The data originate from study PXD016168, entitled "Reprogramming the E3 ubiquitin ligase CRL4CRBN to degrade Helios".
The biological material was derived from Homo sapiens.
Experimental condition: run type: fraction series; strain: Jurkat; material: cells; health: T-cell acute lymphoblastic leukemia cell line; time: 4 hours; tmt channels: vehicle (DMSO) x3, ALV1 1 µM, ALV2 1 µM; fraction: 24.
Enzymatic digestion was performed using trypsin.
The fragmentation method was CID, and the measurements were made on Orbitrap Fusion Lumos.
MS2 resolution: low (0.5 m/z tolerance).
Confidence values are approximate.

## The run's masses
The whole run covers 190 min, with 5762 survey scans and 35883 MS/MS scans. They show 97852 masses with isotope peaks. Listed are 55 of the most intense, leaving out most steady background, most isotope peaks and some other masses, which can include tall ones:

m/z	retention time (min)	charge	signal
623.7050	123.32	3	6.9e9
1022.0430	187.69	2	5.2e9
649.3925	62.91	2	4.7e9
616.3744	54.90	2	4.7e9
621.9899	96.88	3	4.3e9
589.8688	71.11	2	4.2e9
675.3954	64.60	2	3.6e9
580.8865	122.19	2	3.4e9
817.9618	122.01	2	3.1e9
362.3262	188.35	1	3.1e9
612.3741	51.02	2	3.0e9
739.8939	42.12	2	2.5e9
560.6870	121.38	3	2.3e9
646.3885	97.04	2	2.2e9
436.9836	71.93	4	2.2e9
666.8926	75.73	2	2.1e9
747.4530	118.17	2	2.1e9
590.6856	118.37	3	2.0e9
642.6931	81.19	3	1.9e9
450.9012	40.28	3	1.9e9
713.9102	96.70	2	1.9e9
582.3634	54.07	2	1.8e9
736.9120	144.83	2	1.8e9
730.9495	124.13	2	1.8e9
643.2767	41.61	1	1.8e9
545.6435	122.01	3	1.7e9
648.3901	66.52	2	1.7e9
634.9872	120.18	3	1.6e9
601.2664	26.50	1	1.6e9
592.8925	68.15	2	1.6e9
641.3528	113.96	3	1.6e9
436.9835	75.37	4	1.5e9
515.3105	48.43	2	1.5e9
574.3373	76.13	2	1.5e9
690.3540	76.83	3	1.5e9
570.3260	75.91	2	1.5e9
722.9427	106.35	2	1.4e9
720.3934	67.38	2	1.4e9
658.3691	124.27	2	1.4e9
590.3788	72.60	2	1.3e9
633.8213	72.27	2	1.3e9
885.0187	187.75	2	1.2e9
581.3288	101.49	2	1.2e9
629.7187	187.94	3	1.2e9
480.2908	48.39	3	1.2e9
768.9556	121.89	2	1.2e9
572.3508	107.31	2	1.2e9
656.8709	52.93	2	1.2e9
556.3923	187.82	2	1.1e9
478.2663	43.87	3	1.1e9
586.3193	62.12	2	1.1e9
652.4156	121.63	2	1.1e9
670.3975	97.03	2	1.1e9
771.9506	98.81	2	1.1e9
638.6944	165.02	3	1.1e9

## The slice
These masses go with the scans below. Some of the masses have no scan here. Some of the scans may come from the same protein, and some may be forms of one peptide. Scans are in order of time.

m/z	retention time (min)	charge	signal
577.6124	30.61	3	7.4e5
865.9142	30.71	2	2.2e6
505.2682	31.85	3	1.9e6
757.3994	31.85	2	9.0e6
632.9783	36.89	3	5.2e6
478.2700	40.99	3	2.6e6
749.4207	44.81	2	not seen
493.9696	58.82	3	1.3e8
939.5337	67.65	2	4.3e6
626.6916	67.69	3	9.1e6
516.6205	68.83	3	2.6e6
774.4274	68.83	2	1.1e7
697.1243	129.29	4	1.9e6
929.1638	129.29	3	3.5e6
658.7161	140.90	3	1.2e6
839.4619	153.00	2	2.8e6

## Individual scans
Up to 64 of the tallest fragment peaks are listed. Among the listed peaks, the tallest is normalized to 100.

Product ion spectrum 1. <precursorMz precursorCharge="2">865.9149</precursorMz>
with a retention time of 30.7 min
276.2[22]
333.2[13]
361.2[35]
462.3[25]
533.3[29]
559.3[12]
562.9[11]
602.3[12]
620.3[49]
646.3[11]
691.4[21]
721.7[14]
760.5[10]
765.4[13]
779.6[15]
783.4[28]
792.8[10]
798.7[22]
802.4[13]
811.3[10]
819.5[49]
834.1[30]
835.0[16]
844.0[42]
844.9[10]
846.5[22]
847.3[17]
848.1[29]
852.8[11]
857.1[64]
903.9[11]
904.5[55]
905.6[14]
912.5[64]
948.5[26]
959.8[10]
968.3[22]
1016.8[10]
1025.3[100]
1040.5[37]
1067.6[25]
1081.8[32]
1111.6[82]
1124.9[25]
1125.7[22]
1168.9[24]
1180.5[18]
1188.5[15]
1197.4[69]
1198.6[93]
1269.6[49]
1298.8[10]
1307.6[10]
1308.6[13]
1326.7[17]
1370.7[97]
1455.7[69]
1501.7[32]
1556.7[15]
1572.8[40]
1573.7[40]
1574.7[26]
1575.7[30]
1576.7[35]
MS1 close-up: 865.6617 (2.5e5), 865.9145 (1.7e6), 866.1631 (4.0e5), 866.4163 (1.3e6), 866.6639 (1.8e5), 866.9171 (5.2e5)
Fragment assignments: 276.2 [y2], 691.4 [y6], 819.5 [y7], 948.5 [y8], 1111.6 [y9], 1198.6 [y10], 1269.6 [y11], 1370.7 [y12], 361.2 [b1], 462.3 [b2], 783.4 [b5], 912.5 [b6], 1040.5 [b7], 1326.7 [b10], 1455.7 [b11], 1556.7 [b12], 802.4 [y7-NH3], 765.4 [b5-H2O], 1308.6 [b10-H2O], 333.2 [a1], 533.3 [y4 or b3], 602.3 [b4-H2O or y5-H2O], 620.3 [y5 or b4], 1180.5 [y10-H2O or b9-H2O], 857.1 [precursor-H2O^2+]
Best match: [+229.1629]-MTASYEQASQETR
How sure: near certain

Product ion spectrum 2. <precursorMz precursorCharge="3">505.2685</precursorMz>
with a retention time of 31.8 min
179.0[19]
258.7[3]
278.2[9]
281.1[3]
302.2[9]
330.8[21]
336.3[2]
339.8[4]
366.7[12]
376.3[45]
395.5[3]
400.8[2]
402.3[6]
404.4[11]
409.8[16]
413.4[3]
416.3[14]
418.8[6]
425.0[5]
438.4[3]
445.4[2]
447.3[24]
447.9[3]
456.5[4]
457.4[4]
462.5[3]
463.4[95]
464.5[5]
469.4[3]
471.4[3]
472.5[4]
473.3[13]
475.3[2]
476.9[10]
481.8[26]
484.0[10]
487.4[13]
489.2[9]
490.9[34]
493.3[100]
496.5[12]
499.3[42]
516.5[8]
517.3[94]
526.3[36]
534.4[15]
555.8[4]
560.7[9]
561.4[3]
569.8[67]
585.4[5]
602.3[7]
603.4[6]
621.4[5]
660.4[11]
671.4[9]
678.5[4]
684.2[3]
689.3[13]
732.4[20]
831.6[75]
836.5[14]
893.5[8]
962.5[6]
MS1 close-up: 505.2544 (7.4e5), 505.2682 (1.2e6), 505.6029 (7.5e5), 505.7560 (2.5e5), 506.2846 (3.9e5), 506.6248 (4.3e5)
Fragment assignments: 376.3 [y1], 463.4 [y2], 534.4 [y3], 621.4 [y4], 678.5 [y5], 339.8 [y5^2+], 413.4 [y6^2+], 473.3 [b2], 602.3 [b3], 689.3 [b4], 836.5 [b5], 418.8 [b5^2+], 893.5 [b6], 447.3 [b6^2+], 490.9 [b7^2+], 526.3 [b8^2+], 569.8 [b9^2+], 516.5 [y3-H2O], 660.4 [y5-H2O], 330.8 [y5-H2O^2+], 404.4 [y6-H2O^2+], 671.4 [b4-H2O], 409.8 [b5-H2O^2+], 438.4 [b6-H2O^2+], 481.8 [b7-H2O^2+], 560.7 [b9-H2O^2+], 517.3 [b8-H2O^2+ or y3-NH3], 499.3 [precursor-H2O^3+], 464.5 [y2 isotope]
Best match: [+229.1629]-DQESFGSASK[+229.1629]
How sure: near certain

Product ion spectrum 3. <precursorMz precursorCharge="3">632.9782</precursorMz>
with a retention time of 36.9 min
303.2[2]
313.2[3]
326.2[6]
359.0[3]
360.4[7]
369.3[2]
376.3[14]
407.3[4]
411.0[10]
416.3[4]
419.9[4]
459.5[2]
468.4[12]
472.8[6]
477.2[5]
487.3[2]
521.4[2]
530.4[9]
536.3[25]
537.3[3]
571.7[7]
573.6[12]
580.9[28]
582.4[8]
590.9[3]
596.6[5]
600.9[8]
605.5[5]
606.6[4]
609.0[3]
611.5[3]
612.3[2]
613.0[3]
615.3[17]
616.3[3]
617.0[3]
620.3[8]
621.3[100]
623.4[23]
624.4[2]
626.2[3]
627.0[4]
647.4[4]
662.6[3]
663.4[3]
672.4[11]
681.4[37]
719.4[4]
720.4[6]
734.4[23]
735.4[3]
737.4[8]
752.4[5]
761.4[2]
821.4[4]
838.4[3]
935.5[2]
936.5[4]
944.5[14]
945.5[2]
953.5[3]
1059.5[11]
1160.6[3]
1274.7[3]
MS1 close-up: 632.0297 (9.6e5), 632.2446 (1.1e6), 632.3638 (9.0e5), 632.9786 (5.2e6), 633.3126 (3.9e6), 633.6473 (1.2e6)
Fragment assignments: 376.3 [y1], 536.3 [y2], 623.4 [y3], 737.4 [y4], 838.4 [y5], 953.5 [y6], 477.2 [y6^2+], 582.4 [y8^2+], 487.3 [b2], 647.4 [b3], 734.4 [b4], 944.5 [b6], 472.8 [b6^2+], 1059.5 [b7], 530.4 [b7^2+], 1160.6 [b8], 580.9 [b8^2+], 1274.7 [b9], 681.4 [b10^2+], 719.4 [y4-H2O], 720.4 [y4-NH3], 821.4 [y5-NH3], 935.5 [y6-H2O], 936.5 [y6-NH3], 468.4 [y6-H2O^2+], 672.4 [b10-H2O^2+], 573.6 [y8-H2O^2+ or y8-NH3^2+], 537.3 [y2 isotope], 624.4 [y3 isotope], 735.4 [b4 isotope], 945.5 [b6 isotope]
Best match: [+229.1629]-EQC[+57.0215]SPLDTNSC[+57.0215]K[+229.1629]
How sure: near certain

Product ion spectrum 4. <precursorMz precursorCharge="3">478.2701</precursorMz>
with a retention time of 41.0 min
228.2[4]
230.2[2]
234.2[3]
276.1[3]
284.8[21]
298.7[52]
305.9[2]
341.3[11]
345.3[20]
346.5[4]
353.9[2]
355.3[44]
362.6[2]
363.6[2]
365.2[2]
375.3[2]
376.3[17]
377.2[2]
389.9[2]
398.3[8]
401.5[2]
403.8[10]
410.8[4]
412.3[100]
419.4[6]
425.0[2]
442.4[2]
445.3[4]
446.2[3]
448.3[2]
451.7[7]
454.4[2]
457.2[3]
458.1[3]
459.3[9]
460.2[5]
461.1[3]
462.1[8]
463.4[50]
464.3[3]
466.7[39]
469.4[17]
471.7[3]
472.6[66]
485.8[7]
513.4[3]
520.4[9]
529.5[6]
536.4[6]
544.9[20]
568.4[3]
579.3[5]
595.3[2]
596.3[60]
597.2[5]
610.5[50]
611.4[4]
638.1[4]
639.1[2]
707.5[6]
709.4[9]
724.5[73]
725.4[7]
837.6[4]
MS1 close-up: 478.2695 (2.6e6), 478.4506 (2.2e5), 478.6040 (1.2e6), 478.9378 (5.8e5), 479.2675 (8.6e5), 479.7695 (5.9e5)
Fragment assignments: 376.3 [y1], 463.4 [y2], 610.5 [y3], 724.5 [y4], 837.6 [y5], 419.4 [y5^2+], 544.9 [y7^2+], 345.3 [b1], 459.3 [b2], 596.3 [b3], 298.7 [b3^2+], 709.4 [b4], 355.3 [b4^2+], 412.3 [b5^2+], 485.8 [b6^2+], 445.3 [y2-H2O], 579.3 [b3-NH3], 520.4 [b7-H2O^2+], 568.4 [a3], 472.6 [precursor-H2O^3+], 377.2 [y1 isotope], 464.3 [y2 isotope], 597.2 [b3 isotope], 611.4 [y3 isotope], 725.4 [y4 isotope]
Best match: [+229.1629]-DNHLNFSK[+229.1629]
How sure: near certain

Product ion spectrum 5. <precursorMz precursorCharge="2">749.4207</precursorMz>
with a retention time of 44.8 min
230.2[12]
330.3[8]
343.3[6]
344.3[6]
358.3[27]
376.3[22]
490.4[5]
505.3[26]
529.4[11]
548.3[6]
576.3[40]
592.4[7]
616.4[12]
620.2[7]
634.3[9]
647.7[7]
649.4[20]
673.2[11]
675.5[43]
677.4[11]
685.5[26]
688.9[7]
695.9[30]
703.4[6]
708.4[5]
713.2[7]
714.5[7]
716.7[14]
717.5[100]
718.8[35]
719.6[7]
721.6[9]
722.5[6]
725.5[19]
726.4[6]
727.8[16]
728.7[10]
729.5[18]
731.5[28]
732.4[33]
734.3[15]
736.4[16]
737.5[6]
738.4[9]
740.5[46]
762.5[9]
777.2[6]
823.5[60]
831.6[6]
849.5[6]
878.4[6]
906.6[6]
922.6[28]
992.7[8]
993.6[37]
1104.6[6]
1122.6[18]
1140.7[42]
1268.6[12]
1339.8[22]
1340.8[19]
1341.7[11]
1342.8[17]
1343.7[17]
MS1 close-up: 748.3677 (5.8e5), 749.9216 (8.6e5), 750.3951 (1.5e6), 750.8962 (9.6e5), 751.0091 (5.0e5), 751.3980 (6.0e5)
Fragment assignments: 376.3 [y1], 592.4 [y3], 649.4 [y4], 736.4 [y5], 823.5 [y6], 922.6 [y7], 993.6 [y8], 1140.7 [y9], 358.3 [b1], 576.3 [b3], 675.5 [b4], 762.5 [b5], 849.5 [b6], 906.6 [b7], 1122.6 [b9], 719.6 [y5-NH3], 831.6 [b6-H2O], 1104.6 [b9-H2O], 330.3 [a1], 548.3 [a3], 505.3 [y2 or b2], 740.5 [precursor-H2O^2+], 737.5 [y5 isotope]
Best match: [+229.1629]-QFAVSSGSEK[+229.1629]
How sure: near certain

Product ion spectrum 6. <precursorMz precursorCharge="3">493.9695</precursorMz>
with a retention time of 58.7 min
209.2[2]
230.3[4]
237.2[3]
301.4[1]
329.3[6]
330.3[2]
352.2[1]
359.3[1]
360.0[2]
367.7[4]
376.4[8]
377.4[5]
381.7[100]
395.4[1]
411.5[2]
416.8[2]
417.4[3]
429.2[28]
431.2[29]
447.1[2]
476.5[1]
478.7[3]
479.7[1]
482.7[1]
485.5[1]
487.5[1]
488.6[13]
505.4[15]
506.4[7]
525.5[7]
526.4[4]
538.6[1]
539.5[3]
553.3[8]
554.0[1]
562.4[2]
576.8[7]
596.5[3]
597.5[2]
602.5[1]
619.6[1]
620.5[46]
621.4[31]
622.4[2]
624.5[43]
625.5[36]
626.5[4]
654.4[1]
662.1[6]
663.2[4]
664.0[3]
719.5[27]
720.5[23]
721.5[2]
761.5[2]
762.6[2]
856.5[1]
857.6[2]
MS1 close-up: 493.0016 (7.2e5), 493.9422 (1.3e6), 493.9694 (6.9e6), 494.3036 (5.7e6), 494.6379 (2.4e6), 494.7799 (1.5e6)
Fragment assignments: 376.4 [y1], 505.4 [y2], 620.5 [y3], 719.5 [y4], 429.2 [y5^2+], 329.3 [b1], 525.5 [b3], 624.5 [b4], 381.7 [b5^2+], 431.2 [b6^2+], 488.6 [b7^2+]
Best match: [+229.1629]-VPVVHVDEK[+229.1629]
How sure: near certain

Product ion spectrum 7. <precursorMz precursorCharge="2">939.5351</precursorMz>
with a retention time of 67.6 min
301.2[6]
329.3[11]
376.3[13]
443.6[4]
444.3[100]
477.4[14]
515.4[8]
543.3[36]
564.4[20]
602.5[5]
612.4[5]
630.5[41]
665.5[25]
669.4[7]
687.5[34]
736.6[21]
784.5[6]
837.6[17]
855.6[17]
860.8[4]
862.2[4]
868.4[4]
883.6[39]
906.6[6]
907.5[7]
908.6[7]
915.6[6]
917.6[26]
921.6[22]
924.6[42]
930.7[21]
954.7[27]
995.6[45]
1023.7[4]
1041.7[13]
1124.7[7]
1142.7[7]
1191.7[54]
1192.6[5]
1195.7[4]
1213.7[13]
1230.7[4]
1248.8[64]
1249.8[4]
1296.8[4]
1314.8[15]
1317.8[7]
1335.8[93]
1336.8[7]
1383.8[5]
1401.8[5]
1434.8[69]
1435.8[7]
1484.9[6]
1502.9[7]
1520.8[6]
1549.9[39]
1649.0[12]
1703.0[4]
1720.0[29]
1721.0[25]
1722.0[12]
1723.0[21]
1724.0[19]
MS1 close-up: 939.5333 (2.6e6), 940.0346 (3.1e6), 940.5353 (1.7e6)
Fragment assignments: 376.3 [y1], 477.4 [y2], 564.4 [y3], 665.5 [y4], 736.6 [y5], 837.6 [y6], 924.6 [y7], 995.6 [y8], 1191.7 [y10], 1248.8 [y11], 1335.8 [y12], 1434.8 [y13], 1549.9 [y14], 329.3 [b1], 444.3 [b2], 543.3 [b3], 630.5 [b4], 687.5 [b5], 784.5 [b6], 883.6 [b7], 954.7 [b8], 1041.7 [b9], 1142.7 [b10], 1213.7 [b11], 1314.8 [b12], 1401.8 [b13], 1502.9 [b14], 906.6 [y7-H2O], 907.5 [y7-NH3], 1230.7 [y11-H2O], 1317.8 [y12-H2O], 612.4 [b4-H2O], 669.4 [b5-H2O], 1023.7 [b9-H2O], 1124.7 [b10-H2O], 1195.7 [b11-H2O], 1296.8 [b12-H2O], 1383.8 [b13-H2O], 1484.9 [b14-H2O], 301.2 [a1], 515.4 [a3], 602.5 [a4], 855.6 [a7], 930.7 [precursor-H2O^2+], 1192.6 [y10 isotope], 1249.8 [y11 isotope], 1336.8 [y12 isotope], 1435.8 [y13 isotope]
Best match: [+229.1629]-VDVSGPVASTATSTK[+229.1629]
How sure: near certain

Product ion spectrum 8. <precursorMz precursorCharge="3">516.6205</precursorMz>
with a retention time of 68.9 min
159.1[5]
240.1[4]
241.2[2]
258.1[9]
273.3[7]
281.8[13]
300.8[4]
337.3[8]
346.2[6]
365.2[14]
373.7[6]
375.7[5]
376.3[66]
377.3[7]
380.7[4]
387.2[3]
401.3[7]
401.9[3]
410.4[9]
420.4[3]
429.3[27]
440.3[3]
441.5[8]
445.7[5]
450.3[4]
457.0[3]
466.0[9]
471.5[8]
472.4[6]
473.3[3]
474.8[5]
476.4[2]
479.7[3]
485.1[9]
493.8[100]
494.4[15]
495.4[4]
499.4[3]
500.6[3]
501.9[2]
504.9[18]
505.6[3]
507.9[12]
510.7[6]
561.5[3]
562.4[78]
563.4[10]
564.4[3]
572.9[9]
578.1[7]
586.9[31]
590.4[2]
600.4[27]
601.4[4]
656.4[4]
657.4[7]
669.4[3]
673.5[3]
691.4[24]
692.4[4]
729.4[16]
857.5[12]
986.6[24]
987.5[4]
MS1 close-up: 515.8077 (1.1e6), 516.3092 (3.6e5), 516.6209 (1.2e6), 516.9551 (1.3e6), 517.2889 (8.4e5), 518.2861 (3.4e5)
Fragment assignments: 376.3 [y1], 562.4 [y2], 281.8 [y2^2+], 691.4 [y3], 410.4 [y4^2+], 474.8 [y5^2+], 600.4 [b3], 729.4 [b4], 365.2 [b4^2+], 857.5 [b5], 429.3 [b5^2+], 986.6 [b6], 493.8 [b6^2+], 586.9 [b7^2+], 673.5 [y3-H2O], 466.0 [y5-H2O^2+], 159.1 [imm. W], 377.3 [y1 isotope], 563.4 [y2 isotope], 601.4 [b3 isotope], 692.4 [y3 isotope], 987.5 [b6 isotope]
Best match: [+229.1629]-ELQEQEWK[+229.1629]
How sure: near certain

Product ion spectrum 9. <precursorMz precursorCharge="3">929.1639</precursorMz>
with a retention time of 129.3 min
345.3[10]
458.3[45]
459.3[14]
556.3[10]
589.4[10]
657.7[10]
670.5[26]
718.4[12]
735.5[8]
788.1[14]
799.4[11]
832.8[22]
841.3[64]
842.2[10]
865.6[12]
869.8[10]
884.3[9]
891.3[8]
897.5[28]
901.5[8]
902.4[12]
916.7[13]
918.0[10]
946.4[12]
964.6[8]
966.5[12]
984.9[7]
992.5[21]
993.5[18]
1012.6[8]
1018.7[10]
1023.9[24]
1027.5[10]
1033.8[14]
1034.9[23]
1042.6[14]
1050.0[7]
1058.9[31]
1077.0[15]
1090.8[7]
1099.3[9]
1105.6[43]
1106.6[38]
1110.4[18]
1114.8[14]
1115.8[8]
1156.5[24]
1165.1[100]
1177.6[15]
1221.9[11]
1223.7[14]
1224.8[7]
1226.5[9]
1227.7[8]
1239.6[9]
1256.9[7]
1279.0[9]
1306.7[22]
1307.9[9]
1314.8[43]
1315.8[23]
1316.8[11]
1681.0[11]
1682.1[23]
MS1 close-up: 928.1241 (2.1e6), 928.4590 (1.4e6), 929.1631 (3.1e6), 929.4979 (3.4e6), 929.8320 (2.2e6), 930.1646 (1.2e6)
Fragment assignments: 670.5 [y6], 1114.8 [y8], 735.5 [y11^2+], 1681.0 [y13], 841.3 [y13^2+], 897.5 [y14^2+], 1034.9 [y16^2+], 1099.3 [y17^2+], 345.3 [b1], 589.4 [b3], 718.4 [b4], 992.5 [b6], 1105.6 [b7], 1058.9 [b14^2+], 1256.9 [b18^2+], 556.3 [y5-NH3], 458.3 [b2 or y4], 1106.6 [b7 isotope], 1115.8 [y8 isotope]
Best match: [+229.1629]-DLMENC[+57.0215]IPNNQLSK[+229.1629]PDALVR
How sure: near certain

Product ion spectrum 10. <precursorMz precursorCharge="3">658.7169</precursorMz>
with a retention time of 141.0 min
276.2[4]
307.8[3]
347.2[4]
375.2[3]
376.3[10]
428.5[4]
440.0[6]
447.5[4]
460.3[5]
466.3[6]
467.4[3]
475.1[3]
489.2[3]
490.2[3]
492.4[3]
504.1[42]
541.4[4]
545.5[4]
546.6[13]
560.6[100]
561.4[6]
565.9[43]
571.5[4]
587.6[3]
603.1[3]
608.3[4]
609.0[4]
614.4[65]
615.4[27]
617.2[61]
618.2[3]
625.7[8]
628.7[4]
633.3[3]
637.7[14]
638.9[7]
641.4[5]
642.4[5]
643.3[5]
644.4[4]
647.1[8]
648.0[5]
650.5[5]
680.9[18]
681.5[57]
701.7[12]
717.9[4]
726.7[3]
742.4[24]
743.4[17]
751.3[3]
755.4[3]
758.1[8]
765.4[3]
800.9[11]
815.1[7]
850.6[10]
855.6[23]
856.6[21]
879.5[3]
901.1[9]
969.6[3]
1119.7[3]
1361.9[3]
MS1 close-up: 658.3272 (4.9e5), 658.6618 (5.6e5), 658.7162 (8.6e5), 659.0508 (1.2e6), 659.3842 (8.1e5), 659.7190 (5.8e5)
Fragment assignments: 276.2 [y2], 375.2 [y3], 614.4 [y6], 307.8 [y6^2+], 742.4 [y7], 855.6 [y8], 466.3 [b2], 650.5 [b4], 440.0 [b6^2+], 504.1 [b7^2+], 1119.7 [b8], 560.6 [b8^2+], 617.2 [b9^2+], 680.9 [b10^2+], 800.9 [b13^2+], 615.4 [y6 isotope]
Best match: [+229.1629]-HVPSLDQILQPAAVTR
How sure: near certain

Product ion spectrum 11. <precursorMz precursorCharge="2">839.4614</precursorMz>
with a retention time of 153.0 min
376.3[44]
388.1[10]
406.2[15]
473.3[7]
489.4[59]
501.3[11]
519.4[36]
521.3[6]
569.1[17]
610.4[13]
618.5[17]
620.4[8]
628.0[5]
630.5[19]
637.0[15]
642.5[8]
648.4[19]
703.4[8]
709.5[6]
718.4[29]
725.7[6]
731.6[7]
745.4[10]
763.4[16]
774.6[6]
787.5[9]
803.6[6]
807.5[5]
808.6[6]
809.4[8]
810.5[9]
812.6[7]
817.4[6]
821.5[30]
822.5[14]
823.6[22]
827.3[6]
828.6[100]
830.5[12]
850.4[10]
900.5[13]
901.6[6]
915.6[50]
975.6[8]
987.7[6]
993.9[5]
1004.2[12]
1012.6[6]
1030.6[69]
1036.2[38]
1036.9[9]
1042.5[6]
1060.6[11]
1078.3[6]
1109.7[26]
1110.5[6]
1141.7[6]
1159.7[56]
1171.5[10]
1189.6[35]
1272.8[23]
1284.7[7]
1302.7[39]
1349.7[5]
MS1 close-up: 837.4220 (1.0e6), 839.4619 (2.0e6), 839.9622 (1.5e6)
Fragment assignments: 376.3 [y1], 489.4 [y2], 618.5 [y3], 731.6 [y4], 828.6 [y5], 915.6 [y6], 1030.6 [y7], 1159.7 [y8], 1272.8 [y9], 637.0 [y9^2+], 718.4 [y10^2+], 406.2 [b3], 519.4 [b4], 648.4 [b5], 763.4 [b6], 850.4 [b7], 1060.6 [b9], 1189.6 [b10], 1302.7 [b11], 810.5 [y5-H2O], 1012.6 [y7-H2O], 1141.7 [y8-H2O], 628.0 [y9-H2O^2+], 709.5 [y10-H2O^2+], 501.3 [b4-H2O], 630.5 [b5-H2O], 745.4 [b6-H2O], 1042.5 [b9-H2O], 1171.5 [b10-H2O], 1284.7 [b11-H2O], 620.4 [a5], 830.5 [precursor-H2O^2+]
Best match: ELYLEDSPLELK[+229.1629]
How sure: near certain

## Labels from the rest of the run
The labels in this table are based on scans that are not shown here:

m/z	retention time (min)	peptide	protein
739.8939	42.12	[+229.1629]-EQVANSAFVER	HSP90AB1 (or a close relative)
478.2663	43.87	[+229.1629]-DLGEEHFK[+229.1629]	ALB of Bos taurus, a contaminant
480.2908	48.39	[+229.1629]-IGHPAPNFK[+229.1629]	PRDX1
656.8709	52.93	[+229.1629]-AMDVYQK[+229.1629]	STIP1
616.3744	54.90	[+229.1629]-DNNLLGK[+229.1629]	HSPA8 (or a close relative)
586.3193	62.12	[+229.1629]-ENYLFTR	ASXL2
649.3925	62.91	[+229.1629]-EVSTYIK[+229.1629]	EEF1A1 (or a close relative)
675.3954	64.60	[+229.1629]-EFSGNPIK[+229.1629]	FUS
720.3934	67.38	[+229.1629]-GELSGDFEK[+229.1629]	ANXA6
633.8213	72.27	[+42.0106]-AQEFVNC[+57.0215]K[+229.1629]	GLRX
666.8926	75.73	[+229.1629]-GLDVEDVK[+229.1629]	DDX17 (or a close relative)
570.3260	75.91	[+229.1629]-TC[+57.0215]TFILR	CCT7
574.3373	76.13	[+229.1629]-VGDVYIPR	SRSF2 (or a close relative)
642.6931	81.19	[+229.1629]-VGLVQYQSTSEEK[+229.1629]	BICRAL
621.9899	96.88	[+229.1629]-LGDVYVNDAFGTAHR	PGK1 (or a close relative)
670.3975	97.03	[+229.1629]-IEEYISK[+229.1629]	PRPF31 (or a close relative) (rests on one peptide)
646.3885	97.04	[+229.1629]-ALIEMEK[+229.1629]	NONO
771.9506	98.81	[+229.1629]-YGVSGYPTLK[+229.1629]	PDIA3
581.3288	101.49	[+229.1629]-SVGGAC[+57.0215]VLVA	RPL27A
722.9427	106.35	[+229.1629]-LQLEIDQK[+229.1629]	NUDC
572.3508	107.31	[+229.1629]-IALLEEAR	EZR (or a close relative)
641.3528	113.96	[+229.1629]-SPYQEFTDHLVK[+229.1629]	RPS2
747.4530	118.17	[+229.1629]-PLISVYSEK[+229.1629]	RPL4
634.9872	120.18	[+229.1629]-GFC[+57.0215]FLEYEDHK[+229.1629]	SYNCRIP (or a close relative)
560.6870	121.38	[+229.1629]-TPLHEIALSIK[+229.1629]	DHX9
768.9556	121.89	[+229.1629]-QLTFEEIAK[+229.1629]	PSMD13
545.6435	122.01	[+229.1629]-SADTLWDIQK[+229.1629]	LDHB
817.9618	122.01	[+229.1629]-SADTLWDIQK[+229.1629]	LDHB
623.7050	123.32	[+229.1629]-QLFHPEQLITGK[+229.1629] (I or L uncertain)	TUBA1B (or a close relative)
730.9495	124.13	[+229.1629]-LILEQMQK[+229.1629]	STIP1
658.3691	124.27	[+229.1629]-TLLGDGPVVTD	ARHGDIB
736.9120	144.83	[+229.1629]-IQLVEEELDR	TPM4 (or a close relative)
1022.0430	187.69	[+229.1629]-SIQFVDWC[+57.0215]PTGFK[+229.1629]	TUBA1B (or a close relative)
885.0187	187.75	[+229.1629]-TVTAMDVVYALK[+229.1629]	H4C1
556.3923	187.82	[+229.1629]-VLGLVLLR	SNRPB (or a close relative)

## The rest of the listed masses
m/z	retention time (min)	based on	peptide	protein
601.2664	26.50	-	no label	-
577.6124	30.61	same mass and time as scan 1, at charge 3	[+229.1629]-MTASYEQASQETR	RESF1
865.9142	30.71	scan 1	[+229.1629]-MTASYEQASQETR	RESF1
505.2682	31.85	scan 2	[+229.1629]-DQESFGSASK[+229.1629]	ITSN2
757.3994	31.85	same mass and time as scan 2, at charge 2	[+229.1629]-DQESFGSASK[+229.1629]	ITSN2
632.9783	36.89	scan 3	[+229.1629]-EQC[+57.0215]SPLDTNSC[+57.0215]K[+229.1629]	RESF1
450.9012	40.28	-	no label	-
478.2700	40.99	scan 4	[+229.1629]-DNHLNFSK[+229.1629]	ITSN2
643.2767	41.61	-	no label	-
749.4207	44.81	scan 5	[+229.1629]-QFAVSSGSEK[+229.1629]	ITSN2
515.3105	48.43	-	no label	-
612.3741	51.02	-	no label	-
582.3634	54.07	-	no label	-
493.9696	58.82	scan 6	[+229.1629]-VPVVHVDEK[+229.1629]	NUP210
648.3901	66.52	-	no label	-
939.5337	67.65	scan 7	[+229.1629]-VDVSGPVASTATSTK[+229.1629]	RESF1
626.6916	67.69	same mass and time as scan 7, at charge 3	[+229.1629]-VDVSGPVASTATSTK[+229.1629]	RESF1
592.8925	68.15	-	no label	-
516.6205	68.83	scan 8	[+229.1629]-ELQEQEWK[+229.1629]	ITSN2
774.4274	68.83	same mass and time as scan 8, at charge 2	[+229.1629]-ELQEQEWK[+229.1629]	ITSN2
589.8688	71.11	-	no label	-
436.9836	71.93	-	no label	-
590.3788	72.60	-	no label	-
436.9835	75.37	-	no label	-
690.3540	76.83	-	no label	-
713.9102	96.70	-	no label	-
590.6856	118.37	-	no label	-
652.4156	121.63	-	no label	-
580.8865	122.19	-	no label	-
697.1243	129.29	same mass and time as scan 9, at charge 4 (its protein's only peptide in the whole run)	[+229.1629]-DLMENC[+57.0215]IPNNQLSK[+229.1629]PDALVR	MACO1 (rests on one peptide)
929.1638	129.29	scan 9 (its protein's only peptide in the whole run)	[+229.1629]-DLMENC[+57.0215]IPNNQLSK[+229.1629]PDALVR	MACO1 (rests on one peptide)
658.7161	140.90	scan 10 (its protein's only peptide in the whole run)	[+229.1629]-HVPSLDQILQPAAVTR	ZFYVE26 (rests on one peptide)
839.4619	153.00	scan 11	ELYLEDSPLELK[+229.1629]	NUP210
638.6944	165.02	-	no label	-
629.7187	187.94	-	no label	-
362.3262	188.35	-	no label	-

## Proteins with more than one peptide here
- Scans 1, 3 and 7: 3 peptides of Retroelement silencing factor 1 (RESF1, Q9HCM1). These scans cover residues 816-830, 1205-1216 and 1310-1322 of its 1747 residues.
- Scans 2, 4, 5 and 8: 4 peptides of Intersectin-2 (ITSN2, Q9NZM3). These scans cover residues 410-417, 914-921, 1038-1047 and 1467-1476 of its 1697 residues.
- Scans 6 and 11: 2 peptides of Nuclear pore membrane glycoprotein 210 (NUP210, Q8TEM1). These scans cover residues 127-138 and 1329-1337 of its 1887 residues.